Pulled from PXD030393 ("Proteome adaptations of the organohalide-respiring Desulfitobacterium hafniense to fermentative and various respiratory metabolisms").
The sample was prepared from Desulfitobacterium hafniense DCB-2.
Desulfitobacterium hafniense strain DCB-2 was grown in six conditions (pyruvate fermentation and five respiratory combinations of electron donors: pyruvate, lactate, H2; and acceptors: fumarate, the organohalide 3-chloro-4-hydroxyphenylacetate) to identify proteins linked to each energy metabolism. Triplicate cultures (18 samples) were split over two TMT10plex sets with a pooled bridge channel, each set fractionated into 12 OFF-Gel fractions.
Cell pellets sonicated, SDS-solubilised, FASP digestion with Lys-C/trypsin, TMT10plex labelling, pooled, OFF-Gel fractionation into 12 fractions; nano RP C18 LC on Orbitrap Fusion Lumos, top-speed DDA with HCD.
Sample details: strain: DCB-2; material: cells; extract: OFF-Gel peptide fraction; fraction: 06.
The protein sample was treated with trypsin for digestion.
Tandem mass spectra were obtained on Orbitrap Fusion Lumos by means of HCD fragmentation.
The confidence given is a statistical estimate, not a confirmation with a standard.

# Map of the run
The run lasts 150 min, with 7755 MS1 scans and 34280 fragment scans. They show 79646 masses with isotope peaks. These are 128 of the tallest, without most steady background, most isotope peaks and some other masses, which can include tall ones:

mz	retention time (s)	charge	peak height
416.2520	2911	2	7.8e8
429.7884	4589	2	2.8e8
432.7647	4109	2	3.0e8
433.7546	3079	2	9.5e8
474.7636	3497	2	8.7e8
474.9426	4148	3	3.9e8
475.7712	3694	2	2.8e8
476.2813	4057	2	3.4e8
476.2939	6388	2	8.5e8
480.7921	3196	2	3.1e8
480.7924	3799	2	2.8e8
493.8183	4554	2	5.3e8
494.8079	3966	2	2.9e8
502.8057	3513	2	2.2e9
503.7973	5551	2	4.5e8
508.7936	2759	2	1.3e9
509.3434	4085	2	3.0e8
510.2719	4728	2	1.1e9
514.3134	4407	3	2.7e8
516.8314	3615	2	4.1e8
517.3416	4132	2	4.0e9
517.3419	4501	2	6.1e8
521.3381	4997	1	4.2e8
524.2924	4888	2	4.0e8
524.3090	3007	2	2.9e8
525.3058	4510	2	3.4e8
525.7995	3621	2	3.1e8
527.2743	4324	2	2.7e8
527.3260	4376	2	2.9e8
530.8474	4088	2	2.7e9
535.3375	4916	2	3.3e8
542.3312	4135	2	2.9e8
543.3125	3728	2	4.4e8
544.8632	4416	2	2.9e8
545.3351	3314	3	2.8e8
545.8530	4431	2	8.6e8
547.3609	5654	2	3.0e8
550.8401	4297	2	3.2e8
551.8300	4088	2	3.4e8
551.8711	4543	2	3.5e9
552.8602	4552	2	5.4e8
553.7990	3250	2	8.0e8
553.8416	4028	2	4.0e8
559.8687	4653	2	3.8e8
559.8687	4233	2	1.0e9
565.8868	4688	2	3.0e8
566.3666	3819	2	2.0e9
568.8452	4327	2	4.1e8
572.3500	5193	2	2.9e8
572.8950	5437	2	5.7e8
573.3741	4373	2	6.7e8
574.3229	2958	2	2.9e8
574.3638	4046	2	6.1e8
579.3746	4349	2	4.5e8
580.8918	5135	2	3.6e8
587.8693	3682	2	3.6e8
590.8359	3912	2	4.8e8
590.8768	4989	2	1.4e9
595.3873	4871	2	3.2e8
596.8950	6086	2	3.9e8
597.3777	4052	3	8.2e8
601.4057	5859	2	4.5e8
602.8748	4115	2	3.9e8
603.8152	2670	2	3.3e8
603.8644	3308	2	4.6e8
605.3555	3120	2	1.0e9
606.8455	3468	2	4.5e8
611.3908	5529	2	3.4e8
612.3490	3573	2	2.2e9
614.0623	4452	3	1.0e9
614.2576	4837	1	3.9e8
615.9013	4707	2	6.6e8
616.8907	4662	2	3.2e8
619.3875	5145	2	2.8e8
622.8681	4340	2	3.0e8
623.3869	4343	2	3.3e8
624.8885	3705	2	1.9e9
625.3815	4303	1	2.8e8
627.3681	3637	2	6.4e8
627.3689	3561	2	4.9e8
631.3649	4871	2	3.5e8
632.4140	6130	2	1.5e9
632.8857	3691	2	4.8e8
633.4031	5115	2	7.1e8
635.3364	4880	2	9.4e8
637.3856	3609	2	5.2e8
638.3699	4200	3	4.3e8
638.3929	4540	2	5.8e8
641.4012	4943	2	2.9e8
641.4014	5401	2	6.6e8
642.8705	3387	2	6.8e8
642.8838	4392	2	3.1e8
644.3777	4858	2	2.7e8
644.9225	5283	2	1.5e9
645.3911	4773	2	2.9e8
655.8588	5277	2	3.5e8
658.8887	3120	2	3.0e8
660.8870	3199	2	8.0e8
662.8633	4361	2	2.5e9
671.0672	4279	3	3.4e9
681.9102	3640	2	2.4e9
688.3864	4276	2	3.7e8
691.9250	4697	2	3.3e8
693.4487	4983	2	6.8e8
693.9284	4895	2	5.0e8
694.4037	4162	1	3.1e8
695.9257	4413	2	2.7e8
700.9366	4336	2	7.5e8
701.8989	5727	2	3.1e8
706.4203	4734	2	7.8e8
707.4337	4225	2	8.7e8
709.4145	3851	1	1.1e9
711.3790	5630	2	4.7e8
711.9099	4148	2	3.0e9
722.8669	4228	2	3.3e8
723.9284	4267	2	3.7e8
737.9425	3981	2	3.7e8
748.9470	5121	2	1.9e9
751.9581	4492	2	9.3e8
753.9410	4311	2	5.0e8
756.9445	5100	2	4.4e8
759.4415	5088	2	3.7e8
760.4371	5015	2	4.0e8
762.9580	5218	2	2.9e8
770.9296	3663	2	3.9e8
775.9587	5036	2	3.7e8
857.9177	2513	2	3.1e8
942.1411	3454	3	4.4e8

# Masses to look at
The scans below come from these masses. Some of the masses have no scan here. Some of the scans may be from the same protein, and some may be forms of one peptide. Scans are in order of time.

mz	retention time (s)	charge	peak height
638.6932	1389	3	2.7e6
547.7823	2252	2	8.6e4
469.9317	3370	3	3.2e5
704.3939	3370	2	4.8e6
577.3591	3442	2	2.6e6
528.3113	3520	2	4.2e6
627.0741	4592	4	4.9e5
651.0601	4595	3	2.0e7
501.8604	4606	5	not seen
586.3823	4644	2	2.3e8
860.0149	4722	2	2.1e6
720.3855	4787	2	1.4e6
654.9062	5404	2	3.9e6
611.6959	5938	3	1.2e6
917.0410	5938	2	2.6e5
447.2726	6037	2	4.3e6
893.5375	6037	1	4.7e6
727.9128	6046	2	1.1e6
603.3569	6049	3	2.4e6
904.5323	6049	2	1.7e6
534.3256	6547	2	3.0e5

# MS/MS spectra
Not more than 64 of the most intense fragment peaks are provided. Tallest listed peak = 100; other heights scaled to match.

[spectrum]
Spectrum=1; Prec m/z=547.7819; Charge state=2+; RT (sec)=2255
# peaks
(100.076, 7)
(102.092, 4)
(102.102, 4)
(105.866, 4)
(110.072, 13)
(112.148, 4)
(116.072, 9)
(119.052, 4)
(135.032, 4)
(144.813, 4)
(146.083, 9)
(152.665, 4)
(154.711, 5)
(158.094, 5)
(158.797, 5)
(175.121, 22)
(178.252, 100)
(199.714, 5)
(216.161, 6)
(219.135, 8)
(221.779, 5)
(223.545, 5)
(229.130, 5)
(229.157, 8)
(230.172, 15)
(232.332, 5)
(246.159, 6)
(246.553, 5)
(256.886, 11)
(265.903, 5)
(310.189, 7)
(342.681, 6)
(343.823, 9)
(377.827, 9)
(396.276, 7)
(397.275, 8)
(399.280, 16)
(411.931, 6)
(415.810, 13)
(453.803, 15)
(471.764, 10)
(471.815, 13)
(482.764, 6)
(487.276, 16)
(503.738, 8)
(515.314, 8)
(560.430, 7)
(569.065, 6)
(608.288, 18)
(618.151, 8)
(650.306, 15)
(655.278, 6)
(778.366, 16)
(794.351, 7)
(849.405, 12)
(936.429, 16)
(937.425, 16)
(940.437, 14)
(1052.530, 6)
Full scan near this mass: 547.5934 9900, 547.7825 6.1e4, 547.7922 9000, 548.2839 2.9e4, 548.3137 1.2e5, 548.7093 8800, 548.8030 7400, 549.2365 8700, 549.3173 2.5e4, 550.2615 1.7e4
Assignment: [+229.1629]-AADM[+31.9898]QAAR (prob. 0.90)
Ions assigned: 175.12 is y1, 608.29 is y5, 487.28 is b3, 778.37 is b5, 230.17 is tag ion, 650.31 is b4, 849.41 is b6, 794.35 is y7, 246.16 is y2, 229.13 is y2-NH3, 158.09 is y1-NH3

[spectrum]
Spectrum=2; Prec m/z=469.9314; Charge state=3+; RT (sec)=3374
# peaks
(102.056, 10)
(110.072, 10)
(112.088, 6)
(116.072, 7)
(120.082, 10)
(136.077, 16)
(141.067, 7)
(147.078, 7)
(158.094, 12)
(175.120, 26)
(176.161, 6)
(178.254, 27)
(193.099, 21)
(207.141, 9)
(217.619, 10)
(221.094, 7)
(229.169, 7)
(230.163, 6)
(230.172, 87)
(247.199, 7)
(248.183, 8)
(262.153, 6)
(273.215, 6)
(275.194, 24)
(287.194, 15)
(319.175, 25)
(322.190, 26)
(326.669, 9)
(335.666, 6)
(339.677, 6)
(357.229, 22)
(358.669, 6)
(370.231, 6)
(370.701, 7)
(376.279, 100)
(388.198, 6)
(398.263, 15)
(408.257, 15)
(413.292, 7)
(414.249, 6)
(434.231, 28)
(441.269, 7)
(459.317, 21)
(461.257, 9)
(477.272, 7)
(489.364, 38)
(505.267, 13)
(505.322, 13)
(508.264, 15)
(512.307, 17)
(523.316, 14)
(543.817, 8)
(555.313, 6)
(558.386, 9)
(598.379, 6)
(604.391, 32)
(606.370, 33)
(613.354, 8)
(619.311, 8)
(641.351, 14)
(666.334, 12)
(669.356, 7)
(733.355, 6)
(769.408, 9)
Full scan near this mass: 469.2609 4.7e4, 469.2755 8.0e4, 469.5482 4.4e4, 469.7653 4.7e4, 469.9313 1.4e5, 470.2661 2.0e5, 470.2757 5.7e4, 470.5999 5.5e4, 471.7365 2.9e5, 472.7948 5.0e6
Assignment: [+229.1629]-GM[+15.9949]ANNADLK[+229.1629] (prob. 0.99)
Ions assigned: 376.28 is y1, 230.17 is tag ion, 489.36 is y2, 604.39 is y3, 434.23 is b2, 287.19 is b1, 505.27 is b3, 619.31 is b4, 669.36 is b5-CH4SO, 441.27 is b3-CH4SO, 477.27 is a3, 555.31 is b4-CH4SO, 370.23 is b2-CH4SO, 733.36 is b5

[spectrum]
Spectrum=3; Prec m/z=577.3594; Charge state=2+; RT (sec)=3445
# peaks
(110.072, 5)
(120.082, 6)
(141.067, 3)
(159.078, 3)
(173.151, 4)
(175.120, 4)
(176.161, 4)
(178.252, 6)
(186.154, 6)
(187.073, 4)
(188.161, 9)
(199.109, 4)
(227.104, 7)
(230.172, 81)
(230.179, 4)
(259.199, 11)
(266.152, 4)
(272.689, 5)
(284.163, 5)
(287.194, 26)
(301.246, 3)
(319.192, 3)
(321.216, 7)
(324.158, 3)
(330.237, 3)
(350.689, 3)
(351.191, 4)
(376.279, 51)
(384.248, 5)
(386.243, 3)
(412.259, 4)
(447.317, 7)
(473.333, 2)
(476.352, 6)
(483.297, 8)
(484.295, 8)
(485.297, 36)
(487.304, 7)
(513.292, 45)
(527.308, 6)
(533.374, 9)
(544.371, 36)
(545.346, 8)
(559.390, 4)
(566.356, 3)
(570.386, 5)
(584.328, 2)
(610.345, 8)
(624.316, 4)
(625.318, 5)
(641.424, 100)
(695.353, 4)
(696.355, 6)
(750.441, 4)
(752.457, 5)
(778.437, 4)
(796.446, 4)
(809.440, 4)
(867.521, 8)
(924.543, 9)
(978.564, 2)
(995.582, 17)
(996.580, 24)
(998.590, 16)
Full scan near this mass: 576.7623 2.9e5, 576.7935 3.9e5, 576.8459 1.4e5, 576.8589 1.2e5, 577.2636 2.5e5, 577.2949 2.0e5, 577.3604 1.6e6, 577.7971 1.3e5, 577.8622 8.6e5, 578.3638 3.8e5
Assignment: [+229.1629]-GPEPPAK[+229.1629] (prob. 0.85); else something else (prob. 0.15)
Ions assigned: 641.42 is y4, 230.17 is tag ion, 376.28 is y1, 513.29 is b3, 485.30 is a3, 544.37 is y3, 287.19 is b1, 259.20 is a1, 867.52 is y6, 610.35 is b4, 227.10 is internal-PE, 447.32 is y2, 321.22 is y4++, 752.46 is y5-H2O, 384.25 is b2, 778.44 is b6, 750.44 is a6, 199.11 is internal-PE-CO, 266.15 is internal-PPA, 324.16 is internal-PEP

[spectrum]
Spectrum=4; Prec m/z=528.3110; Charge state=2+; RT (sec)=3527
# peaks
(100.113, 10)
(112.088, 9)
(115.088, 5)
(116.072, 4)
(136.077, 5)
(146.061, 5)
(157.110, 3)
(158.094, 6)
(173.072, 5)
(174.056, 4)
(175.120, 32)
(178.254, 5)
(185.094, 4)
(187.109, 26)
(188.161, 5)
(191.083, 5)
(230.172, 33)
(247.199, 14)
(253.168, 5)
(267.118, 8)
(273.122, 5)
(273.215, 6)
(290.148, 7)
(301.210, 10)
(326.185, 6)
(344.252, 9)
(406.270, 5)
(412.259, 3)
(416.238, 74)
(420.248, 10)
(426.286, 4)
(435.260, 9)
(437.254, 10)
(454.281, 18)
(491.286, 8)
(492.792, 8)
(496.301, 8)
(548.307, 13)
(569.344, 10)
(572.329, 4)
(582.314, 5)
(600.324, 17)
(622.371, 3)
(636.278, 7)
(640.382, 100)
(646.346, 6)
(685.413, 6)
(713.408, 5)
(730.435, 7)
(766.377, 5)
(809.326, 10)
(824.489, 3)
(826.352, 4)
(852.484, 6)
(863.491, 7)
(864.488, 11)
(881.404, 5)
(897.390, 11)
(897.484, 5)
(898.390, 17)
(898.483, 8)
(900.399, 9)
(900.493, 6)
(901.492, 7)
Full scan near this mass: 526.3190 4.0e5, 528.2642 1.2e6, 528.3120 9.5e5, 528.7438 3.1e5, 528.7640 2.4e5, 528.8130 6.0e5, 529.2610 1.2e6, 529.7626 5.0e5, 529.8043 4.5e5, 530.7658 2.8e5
Assignment: [+229.1629]-ADPSLRPA (prob. 0.95)
Ions assigned: 640.38 is y6, 416.24 is b2, 230.17 is tag ion, 187.11 is y2, 454.28 is internal-PSLR, 600.32 is b4, 301.21 is b1, 435.26 is b6++, 112.09 is R-NH3 immonium, 685.41 is a5, 326.19 is y3-NH3, 273.22 is a1, 852.48 is b6-NH3, 582.31 is b4-H2O, 713.41 is b5, 572.33 is a4, 622.37 is y6-H2O

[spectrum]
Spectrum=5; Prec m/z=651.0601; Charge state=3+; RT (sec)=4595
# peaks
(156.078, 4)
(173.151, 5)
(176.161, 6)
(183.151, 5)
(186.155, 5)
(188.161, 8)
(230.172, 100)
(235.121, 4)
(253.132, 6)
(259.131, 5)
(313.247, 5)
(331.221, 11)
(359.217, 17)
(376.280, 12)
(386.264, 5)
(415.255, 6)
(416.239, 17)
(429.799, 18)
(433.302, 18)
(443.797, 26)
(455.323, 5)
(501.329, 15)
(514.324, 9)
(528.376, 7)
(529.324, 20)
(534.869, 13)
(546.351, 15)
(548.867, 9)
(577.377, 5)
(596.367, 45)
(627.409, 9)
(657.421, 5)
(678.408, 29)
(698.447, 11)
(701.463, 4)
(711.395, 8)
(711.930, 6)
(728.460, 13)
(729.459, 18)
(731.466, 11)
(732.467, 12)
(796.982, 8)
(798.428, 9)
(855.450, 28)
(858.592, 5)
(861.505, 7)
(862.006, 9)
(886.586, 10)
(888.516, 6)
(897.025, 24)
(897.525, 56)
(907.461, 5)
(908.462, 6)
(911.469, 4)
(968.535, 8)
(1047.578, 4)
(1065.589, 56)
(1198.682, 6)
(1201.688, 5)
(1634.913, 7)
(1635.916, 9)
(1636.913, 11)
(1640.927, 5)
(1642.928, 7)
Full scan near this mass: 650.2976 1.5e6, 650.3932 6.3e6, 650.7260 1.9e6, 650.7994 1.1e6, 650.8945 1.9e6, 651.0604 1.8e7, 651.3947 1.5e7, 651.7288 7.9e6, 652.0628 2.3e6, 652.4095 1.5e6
Assignment: [+229.1629]-EGLK[+229.1629]PLGSDYGK[+229.1629] (prob. 0.99)
Ions assigned: 230.17 is tag ion, 1065.59 is y8, 596.37 is y3, 678.41 is b9++, 855.45 is y6, 443.80 is b4++, 529.32 is b3, 433.30 is y2, 359.22 is b1, 416.24 is b2, 501.33 is a3, 376.28 is y1, 331.22 is a1, 886.59 is b4, 798.43 is y5, 548.87 is b6++, 796.98 is y11++, 711.40 is y4, 968.54 is y7, 528.38 is internal-GLK[+229.1629], 711.93 is y9++, 577.38 is b7++, 858.59 is a4, 455.32 is internal-K[+229.1629]P, 1047.58 is y8-H2O

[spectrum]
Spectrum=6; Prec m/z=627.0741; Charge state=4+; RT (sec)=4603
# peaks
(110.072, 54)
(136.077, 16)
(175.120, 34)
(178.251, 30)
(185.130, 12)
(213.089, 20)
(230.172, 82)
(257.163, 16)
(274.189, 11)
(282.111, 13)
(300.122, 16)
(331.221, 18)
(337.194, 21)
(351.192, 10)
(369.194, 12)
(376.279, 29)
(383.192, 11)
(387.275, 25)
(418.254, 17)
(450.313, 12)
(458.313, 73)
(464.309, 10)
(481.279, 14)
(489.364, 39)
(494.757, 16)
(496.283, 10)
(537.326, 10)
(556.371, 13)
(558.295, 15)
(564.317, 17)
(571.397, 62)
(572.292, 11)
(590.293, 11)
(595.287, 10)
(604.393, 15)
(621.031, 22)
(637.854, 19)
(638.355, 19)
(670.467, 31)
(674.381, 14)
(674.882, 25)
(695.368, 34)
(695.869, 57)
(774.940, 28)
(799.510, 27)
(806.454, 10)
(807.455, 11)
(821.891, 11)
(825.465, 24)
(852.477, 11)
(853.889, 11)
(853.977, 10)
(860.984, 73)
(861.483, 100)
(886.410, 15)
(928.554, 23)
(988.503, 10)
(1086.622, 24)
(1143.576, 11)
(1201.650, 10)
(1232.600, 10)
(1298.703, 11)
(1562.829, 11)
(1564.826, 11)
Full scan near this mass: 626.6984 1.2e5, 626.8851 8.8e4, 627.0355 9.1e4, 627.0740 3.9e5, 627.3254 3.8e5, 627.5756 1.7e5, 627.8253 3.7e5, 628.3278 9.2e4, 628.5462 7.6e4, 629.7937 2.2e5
Assignment: [+229.1629]-HGGM[+15.9949]HFGTHPDSAEEVIALVR (prob. 0.98)
Ions assigned: 230.17 is tag ion, 458.31 is y4, 571.40 is y5, 110.07 is H immonium, 175.12 is y1, 670.47 is y6, 799.51 is y7, 387.28 is y3, 1086.62 is y10, 928.55 is y8, 564.32 is b4-CH4SO, 257.16 is y2-NH3, 300.12 is internal-PDS, 481.28 is b3, 282.11 is internal-PDS-H2O, 853.89 is b14++, 274.19 is y2, 1298.70 is y12, 1143.58 is b9-CH4SO, 383.19 is b5++, 595.29 is b9-H2O++, 1201.65 is y11

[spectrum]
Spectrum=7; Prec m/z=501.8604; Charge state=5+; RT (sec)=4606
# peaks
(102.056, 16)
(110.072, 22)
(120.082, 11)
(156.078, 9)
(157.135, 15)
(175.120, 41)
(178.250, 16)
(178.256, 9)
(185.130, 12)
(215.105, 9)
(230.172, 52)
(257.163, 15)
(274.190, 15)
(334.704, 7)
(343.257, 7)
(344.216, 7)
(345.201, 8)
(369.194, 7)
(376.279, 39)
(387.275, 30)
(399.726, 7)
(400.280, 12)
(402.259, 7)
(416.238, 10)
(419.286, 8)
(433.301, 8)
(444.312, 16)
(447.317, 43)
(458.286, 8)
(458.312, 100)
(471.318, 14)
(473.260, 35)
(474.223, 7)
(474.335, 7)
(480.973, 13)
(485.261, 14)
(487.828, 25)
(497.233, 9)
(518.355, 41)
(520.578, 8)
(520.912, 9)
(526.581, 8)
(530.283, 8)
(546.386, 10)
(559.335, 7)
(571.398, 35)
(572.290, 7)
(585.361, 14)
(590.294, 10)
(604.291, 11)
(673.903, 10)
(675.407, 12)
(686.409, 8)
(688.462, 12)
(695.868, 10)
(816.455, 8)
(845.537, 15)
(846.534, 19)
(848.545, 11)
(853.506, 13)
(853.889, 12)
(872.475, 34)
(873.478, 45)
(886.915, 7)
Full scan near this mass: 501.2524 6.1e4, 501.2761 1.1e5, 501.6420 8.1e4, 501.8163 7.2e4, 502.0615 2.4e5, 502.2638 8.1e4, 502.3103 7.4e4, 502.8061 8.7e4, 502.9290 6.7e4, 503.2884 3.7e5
The same neutral mass as scan 6, at another charge and at about the same time. Shared peaks include that scan's b14++, y1, y2, y3, y4 and y5.
Assignment: [+229.1629]-HGGM[+15.9949]HFGTHPDSAEEVIALVR (prob. 0.90)
Ions assigned: 458.31 is y4, 230.17 is tag ion, 175.12 is y1, 571.40 is y5, 387.28 is y3, 110.07 is H immonium, 102.06 is E immonium, 257.16 is y2-NH3, 274.19 is y2, 853.89 is b14++, 604.29 is b9++, 120.08 is F immonium, 526.58 is b13+++

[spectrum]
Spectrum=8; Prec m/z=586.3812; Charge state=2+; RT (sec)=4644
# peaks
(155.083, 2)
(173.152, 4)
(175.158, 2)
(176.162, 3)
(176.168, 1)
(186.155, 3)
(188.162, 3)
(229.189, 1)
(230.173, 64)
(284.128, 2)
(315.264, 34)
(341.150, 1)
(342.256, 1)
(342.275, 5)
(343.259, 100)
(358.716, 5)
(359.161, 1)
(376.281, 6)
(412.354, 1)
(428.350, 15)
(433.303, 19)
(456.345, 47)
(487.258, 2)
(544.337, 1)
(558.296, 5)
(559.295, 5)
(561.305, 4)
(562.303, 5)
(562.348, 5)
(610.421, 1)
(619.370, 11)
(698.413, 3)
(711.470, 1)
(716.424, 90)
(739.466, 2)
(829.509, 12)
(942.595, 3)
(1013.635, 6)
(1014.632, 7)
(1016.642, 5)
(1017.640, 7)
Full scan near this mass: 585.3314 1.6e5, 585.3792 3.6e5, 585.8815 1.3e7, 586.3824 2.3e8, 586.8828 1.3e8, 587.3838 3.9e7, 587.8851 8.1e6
Assignment: [+229.1629]-LIPGEGK[+229.1629] (prob. 0.99)
Ions assigned: 343.26 is b1, 716.42 is y5, 230.17 is tag ion, 456.35 is b2, 315.26 is a1, 433.30 is y2, 428.35 is a2, 829.51 is y6, 619.37 is y4, 376.28 is y1, 358.72 is y5++, 562.35 is y3, 698.41 is y5-H2O, 739.47 is b5, 284.13 is internal-PGE, 155.08 is internal-PG, 341.15 is internal-PGEG, 711.47 is a5, 544.34 is y3-H2O, 610.42 is b4

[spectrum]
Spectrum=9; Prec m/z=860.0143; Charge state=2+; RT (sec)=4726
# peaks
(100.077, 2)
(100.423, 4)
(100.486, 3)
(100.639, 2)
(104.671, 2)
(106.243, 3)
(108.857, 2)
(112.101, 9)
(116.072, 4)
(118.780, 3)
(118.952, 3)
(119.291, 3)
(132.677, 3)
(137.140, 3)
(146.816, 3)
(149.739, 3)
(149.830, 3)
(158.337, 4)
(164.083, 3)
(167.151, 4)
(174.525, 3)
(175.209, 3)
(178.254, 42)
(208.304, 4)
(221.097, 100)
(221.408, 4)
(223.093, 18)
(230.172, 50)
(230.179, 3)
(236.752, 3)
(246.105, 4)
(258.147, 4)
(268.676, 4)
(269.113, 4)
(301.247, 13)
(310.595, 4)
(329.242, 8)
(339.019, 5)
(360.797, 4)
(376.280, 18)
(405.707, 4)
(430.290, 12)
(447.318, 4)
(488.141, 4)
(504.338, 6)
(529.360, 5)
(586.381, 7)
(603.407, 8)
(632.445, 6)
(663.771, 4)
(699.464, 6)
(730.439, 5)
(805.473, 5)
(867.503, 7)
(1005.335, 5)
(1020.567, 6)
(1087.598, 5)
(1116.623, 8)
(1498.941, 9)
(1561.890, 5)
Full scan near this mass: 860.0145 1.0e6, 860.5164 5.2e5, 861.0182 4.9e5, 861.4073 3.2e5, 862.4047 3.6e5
Assignment: [+229.1629]-VTVGLSQSDVQK[+229.1629] (prob. 0.99)
Ions assigned: 230.17 is tag ion, 376.28 is y1, 301.25 is a1, 430.29 is b2, 603.41 is y3, 1116.62 is b9, 329.24 is b1, 586.38 is b4, 699.46 is b5, 1020.57 is y7, 504.34 is y2, 805.47 is y5, 529.36 is b3, 258.15 is internal-TVG

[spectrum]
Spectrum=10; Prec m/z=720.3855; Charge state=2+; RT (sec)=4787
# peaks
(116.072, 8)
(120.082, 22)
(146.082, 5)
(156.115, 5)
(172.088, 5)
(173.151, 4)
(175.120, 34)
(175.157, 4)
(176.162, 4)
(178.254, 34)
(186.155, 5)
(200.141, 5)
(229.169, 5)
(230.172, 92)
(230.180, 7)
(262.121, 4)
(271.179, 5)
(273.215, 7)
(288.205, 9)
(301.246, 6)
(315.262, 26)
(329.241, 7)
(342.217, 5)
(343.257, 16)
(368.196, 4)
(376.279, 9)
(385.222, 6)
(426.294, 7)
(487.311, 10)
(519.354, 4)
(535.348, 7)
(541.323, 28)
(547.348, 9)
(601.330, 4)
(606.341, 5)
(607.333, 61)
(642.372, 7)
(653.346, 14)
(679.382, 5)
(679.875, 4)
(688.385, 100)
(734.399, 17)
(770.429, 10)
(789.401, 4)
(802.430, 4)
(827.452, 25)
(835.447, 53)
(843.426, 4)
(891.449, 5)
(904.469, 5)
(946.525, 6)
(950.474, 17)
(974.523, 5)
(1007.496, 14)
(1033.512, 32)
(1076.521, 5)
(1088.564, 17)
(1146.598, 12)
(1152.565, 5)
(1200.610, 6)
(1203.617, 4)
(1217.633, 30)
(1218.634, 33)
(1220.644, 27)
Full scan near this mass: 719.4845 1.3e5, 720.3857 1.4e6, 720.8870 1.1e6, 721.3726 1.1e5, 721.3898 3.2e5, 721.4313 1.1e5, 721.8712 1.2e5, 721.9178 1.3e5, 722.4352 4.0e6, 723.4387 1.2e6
Assignment: [+229.1629]-LM[+15.9949]DTQGFNIR (prob. 0.99)
Ions assigned: 688.39 is p-CH4SO++, 230.17 is tag ion, 835.45 is y7, 175.12 is y1, 1033.51 is y9-CH4SO, 541.32 is b3-CH4SO, 315.26 is a1, 827.45 is b6-CH4SO, 120.08 is F immonium, 1088.56 is b8-CH4SO, 734.40 is y6, 950.47 is y8, 343.26 is b1, 770.43 is b5-CH4SO, 288.21 is y2, 642.37 is b4-CH4SO, 426.29 is b2-CH4SO, 385.22 is y3-NH3, 271.18 is y2-NH3, 606.34 is y5, 891.45 is b6, 974.52 is b7-CH4SO, 1152.57 is b8

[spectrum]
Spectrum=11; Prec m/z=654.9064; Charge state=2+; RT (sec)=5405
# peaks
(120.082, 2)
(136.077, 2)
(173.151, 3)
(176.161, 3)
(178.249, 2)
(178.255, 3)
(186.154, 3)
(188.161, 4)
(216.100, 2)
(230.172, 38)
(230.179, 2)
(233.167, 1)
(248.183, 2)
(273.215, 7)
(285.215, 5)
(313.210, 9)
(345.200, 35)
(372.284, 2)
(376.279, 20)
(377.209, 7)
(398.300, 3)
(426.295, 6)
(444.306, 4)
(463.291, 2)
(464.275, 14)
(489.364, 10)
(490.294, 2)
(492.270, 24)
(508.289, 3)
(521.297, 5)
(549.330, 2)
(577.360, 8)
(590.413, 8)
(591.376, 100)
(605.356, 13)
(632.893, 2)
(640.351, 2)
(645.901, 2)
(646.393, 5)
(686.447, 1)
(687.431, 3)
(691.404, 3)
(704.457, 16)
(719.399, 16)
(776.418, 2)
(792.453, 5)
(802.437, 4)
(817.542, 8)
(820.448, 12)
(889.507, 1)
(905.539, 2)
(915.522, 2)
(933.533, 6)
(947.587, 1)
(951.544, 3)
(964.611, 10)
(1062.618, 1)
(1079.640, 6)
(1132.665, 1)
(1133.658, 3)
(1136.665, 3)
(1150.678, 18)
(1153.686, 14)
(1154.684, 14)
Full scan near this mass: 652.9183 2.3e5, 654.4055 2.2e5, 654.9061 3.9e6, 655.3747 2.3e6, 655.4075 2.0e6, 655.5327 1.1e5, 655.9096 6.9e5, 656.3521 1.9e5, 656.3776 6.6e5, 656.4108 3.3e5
Assignment: [+229.1629]-DFINTLK[+229.1629] (prob. 0.99)
Ions assigned: 230.17 is tag ion, 345.20 is b1, 492.27 is b2, 376.28 is y1, 719.40 is b4, 704.46 is y4, 464.28 is a2, 605.36 is b3, 820.45 is b5, 964.61 is y6, 489.36 is y2, 590.41 is y3, 817.54 is y5, 577.36 is a3, 933.53 is b6, 792.45 is a5, 646.39 is p-NH3++, 802.44 is b5-H2O, 687.43 is y4-NH3, 691.40 is a4, 915.52 is b6-H2O, 645.90 is p-H2O++, 905.54 is a6, 120.08 is F immonium, 216.10 is internal-NT, 686.45 is y4-H2O, 947.59 is y6-NH3

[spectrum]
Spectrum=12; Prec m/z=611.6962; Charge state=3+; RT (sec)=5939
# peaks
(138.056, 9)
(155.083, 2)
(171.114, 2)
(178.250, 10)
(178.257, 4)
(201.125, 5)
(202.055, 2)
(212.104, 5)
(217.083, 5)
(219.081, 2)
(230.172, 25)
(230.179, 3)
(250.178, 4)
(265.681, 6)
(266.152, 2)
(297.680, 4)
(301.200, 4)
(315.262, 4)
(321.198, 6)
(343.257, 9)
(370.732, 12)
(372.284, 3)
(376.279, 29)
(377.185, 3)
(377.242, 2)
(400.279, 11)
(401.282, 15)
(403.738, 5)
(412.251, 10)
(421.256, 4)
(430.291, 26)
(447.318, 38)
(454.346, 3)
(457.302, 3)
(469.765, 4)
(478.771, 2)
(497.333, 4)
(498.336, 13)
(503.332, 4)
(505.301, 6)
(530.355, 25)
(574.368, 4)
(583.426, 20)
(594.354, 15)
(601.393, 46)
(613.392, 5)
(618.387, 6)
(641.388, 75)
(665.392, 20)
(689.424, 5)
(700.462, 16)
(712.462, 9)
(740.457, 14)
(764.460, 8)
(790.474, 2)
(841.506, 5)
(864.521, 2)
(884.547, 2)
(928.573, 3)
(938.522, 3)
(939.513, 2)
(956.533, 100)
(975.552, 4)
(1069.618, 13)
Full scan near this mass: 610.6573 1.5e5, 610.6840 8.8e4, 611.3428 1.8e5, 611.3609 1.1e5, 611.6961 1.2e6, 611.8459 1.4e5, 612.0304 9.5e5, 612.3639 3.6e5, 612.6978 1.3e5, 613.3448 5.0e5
Assignment: [+229.1629]-LSPNVTDIVAM[+15.9949]AK[+229.1629] (prob. 0.99)
Ions assigned: 956.53 is b7, 641.39 is b4, 601.39 is y4-CH4SO, 447.32 is y2, 376.28 is y1, 430.29 is b2, 230.17 is tag ion, 530.36 is y3-CH4SO, 665.39 is y4, 700.46 is y5-CH4SO, 594.35 is y3, 740.46 is b5, 1069.62 is b8, 343.26 is b1, 712.46 is a5, 764.46 is y5, 265.68 is y3-CH4SO++, 201.13 is internal-VT, 613.39 is a4, 217.08 is internal-TD, 841.51 is b6, 212.10 is internal-PN, 315.26 is a1, 297.68 is y3++, 975.55 is y7-NH3, 938.52 is b7-H2O, 928.57 is y7-CH4SO, 939.51 is b7-NH3, 171.11 is internal-VA, 219.08 is internal-AM[+15.9949]

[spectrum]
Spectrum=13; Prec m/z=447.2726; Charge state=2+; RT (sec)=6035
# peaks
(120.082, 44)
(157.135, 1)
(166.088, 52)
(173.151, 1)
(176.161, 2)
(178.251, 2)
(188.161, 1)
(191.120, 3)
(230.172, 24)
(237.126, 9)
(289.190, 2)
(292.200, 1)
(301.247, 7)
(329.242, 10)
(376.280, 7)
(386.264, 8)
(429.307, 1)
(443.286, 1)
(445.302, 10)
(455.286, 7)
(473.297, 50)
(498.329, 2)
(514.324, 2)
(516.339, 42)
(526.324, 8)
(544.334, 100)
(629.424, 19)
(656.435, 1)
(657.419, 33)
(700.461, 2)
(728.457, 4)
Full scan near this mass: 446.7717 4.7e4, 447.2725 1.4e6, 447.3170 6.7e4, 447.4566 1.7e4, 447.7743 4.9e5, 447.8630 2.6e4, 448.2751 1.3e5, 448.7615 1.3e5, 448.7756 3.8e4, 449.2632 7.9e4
Assignment: [+229.1629]-VGSALAF (prob. 0.99)
Ions assigned: 544.33 is b4, 166.09 is y1, 473.30 is b3, 120.08 is F immonium, 516.34 is a4, 657.42 is b5, 230.17 is tag ion, 629.42 is a5, 329.24 is b1, 445.30 is a3, 237.13 is y2, 526.32 is b4-H2O, 386.26 is b2, 301.25 is a1, 455.29 is b3-H2O, 728.46 is b6, 700.46 is a6

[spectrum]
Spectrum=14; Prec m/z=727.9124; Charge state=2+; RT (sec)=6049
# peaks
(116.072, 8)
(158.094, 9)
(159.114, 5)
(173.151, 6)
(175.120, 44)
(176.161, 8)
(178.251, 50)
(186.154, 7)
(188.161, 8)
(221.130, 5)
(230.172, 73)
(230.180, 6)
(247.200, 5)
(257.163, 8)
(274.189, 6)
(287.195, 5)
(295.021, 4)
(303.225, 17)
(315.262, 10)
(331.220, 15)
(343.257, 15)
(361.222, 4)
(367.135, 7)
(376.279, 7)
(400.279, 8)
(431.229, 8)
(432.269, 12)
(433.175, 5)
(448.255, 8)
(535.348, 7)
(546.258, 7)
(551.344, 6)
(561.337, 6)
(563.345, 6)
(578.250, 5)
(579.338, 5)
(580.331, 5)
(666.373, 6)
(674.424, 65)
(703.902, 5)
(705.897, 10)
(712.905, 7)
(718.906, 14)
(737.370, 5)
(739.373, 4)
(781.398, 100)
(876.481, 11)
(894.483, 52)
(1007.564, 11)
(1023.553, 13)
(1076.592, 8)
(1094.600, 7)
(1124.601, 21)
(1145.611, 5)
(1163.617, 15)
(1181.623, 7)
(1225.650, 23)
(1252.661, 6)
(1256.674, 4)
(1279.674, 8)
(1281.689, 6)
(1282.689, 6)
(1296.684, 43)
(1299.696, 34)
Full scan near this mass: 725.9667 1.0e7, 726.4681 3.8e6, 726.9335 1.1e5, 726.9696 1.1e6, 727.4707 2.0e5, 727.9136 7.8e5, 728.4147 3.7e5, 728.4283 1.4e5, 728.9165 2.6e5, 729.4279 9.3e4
Assignment: [+229.1629]-TTFSDLISSVR (prob. 0.99)
Ions assigned: 781.40 is b5, 230.17 is tag ion, 674.42 is y6, 894.48 is b6, 175.12 is y1, 1124.60 is y10, 303.23 is a1, 1163.62 is b9-H2O, 331.22 is b1, 718.91 is p-H2O++, 1023.55 is y9, 432.27 is b2, 1007.56 is b7, 876.48 is y8, 158.09 is y1-NH3, 448.26 is y4, 257.16 is y2-NH3, 431.23 is y4-NH3, 1076.59 is b8-H2O, 1181.62 is b9, 1094.60 is b8, 274.19 is y2, 551.34 is a3, 666.37 is b4, 561.34 is y5, 579.34 is b3, 361.22 is y3

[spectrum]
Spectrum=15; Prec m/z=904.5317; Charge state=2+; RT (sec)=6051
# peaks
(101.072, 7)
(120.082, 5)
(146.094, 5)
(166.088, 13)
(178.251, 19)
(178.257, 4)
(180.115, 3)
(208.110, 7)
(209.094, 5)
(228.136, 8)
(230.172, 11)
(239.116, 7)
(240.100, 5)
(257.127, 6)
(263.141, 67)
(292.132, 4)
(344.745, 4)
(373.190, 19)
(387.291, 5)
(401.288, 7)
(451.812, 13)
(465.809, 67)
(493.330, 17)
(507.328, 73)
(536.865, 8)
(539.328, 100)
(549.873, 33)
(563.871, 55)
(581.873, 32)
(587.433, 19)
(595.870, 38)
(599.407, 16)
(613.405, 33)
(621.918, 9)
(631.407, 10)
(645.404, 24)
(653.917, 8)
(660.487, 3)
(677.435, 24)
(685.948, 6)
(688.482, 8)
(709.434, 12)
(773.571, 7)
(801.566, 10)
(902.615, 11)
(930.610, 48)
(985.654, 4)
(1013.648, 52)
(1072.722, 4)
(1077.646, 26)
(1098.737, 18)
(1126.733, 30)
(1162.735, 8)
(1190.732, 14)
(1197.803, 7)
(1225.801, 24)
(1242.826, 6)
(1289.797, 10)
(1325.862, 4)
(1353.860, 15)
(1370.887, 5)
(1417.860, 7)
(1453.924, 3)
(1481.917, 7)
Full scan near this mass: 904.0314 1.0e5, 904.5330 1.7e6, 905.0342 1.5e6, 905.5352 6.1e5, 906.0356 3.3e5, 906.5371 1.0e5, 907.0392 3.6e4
Assignment: [+229.1629]-K[+229.1629]TLEM[+15.9949]IVQQPF (prob. 0.99)
Ions assigned: 539.33 is b5++, 263.14 is y2, 1013.65 is b5-CH4SO, 930.61 is b4, 595.87 is b6++, 1126.73 is b6-CH4SO, 1077.65 is b5, 1225.80 is b7-CH4SO, 645.40 is b7++, 373.19 is y3-H2O, 587.43 is b1, 1353.86 is b8-CH4SO, 1190.73 is b6, 166.09 is y1, 709.43 is b8++, 230.17 is tag ion, 902.62 is a4, 801.57 is b3, 1289.80 is b7, 688.48 is b2, 1162.74 is a6, 101.07 is Q immonium, 1417.86 is b8, 1481.92 is b9-CH4SO, 773.57 is a3, 120.08 is F immonium, 660.49 is a2

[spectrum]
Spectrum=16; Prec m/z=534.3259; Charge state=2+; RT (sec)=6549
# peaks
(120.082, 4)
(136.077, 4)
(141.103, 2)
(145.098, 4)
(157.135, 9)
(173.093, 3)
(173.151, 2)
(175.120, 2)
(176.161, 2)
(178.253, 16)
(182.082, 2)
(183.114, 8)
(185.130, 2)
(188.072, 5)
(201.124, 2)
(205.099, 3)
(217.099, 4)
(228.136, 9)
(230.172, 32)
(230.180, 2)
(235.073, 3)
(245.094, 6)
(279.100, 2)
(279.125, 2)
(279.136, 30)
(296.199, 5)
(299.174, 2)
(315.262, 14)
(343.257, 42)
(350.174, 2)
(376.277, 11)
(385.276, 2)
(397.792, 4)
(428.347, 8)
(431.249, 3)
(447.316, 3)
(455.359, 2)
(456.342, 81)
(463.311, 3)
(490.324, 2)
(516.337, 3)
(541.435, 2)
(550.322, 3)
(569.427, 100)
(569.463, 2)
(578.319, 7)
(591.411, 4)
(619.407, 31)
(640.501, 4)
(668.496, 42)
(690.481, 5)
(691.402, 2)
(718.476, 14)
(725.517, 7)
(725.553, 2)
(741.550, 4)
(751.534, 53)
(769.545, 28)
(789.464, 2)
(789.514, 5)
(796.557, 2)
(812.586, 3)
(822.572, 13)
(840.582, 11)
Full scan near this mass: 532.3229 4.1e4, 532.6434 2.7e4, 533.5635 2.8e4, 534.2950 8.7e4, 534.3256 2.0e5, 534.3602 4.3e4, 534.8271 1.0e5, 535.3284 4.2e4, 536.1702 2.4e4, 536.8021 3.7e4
Assignment: [+229.1629]-IIYVAPY (prob. 0.95)
Ions assigned: 456.34 is b2, 343.26 is b1, 230.17 is tag ion, 619.41 is b3, 279.14 is y2, 718.48 is b4, 315.26 is a1, 428.35 is a2, 789.51 is b5, 690.48 is a4, 591.41 is a3, 136.08 is Y immonium, 182.08 is y1, 350.17 is y3

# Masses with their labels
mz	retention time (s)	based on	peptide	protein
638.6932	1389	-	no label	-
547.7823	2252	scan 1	[+229.1629]-AADM[+31.9898]QAAR	DUF1156 domain-containing protein (B8FV57)
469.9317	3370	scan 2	[+229.1629]-GM[+15.9949]ANNADLK[+229.1629]	Oligopeptidase F (B8G012)
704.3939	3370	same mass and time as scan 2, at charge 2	[+229.1629]-GM[+15.9949]ANNADLK[+229.1629]	Oligopeptidase F (B8G012)
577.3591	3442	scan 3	[+229.1629]-GPEPPAK[+229.1629]	-
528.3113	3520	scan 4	[+229.1629]-ADPSLRPA	rpsI
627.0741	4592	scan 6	[+229.1629]-HGGM[+15.9949]HFGTHPDSAEEVIALVR	pyrD
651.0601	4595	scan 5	[+229.1629]-EGLK[+229.1629]PLGSDYGK[+229.1629]	Oligopeptidase F (B8G012)
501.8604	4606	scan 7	[+229.1629]-HGGM[+15.9949]HFGTHPDSAEEVIALVR	pyrD
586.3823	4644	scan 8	[+229.1629]-LIPGEGK[+229.1629]	rpsI
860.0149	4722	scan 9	[+229.1629]-VTVGLSQSDVQK[+229.1629]	Efflux transporter, RND family, MFP subunit (B8G1J9)
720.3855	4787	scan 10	[+229.1629]-LM[+15.9949]DTQGFNIR	Efflux transporter, RND family, MFP subunit (B8G1J9)
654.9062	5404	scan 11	[+229.1629]-DFINTLK[+229.1629]	DUF1156 domain-containing protein (B8FV57)
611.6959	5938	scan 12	[+229.1629]-LSPNVTDIVAM[+15.9949]AK[+229.1629]	pyrD
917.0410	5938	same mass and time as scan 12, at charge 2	[+229.1629]-LSPNVTDIVAM[+15.9949]AK[+229.1629]	pyrD
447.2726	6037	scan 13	[+229.1629]-VGSALAF	Oligopeptidase F (B8G012)
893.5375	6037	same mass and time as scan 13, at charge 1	[+229.1629]-VGSALAF	Oligopeptidase F (B8G012)
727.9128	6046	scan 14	[+229.1629]-TTFSDLISSVR	DUF1156 domain-containing protein (B8FV57)
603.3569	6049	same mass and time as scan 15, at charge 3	[+229.1629]-K[+229.1629]TLEM[+15.9949]IVQQPF	rpsI
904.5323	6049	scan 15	[+229.1629]-K[+229.1629]TLEM[+15.9949]IVQQPF	rpsI
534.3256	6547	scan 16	[+229.1629]-IIYVAPY	CRISPR-associated helicase Cas3 (B8FSG0)

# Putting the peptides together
- Scans 1, 11 and 14: 3 peptides of DUF1156 domain-containing protein (Dhaf_0638, B8FV57). These scans cover residues 386-396, 671-677 and 888-895 of its 906 residues.
- Scans 2, 5 and 13: 3 peptides of Oligopeptidase F (Dhaf_3050, B8G012). These scans cover residues 106-112, 176-184 and 329-340 of its 599 residues.
- Scans 4, 8 and 15: 3 peptides of Small ribosomal subunit protein uS9 (rpsI, B8FW05). These scans cover residues 22-28, 43-53 and 91-98 of its 131 residues.
- Scans 6, 7 and 12: 2 peptides of Dihydroorotate dehydrogenase (pyrD, B8FT08). These scans cover residues 147-167 and 178-190 of its 314 residues.
- Scans 9 and 10: 2 peptides of Efflux transporter, RND family, MFP subunit (Dhaf_3233, B8G1J9). These scans cover residues 209-220 and 317-326 of its 361 residues.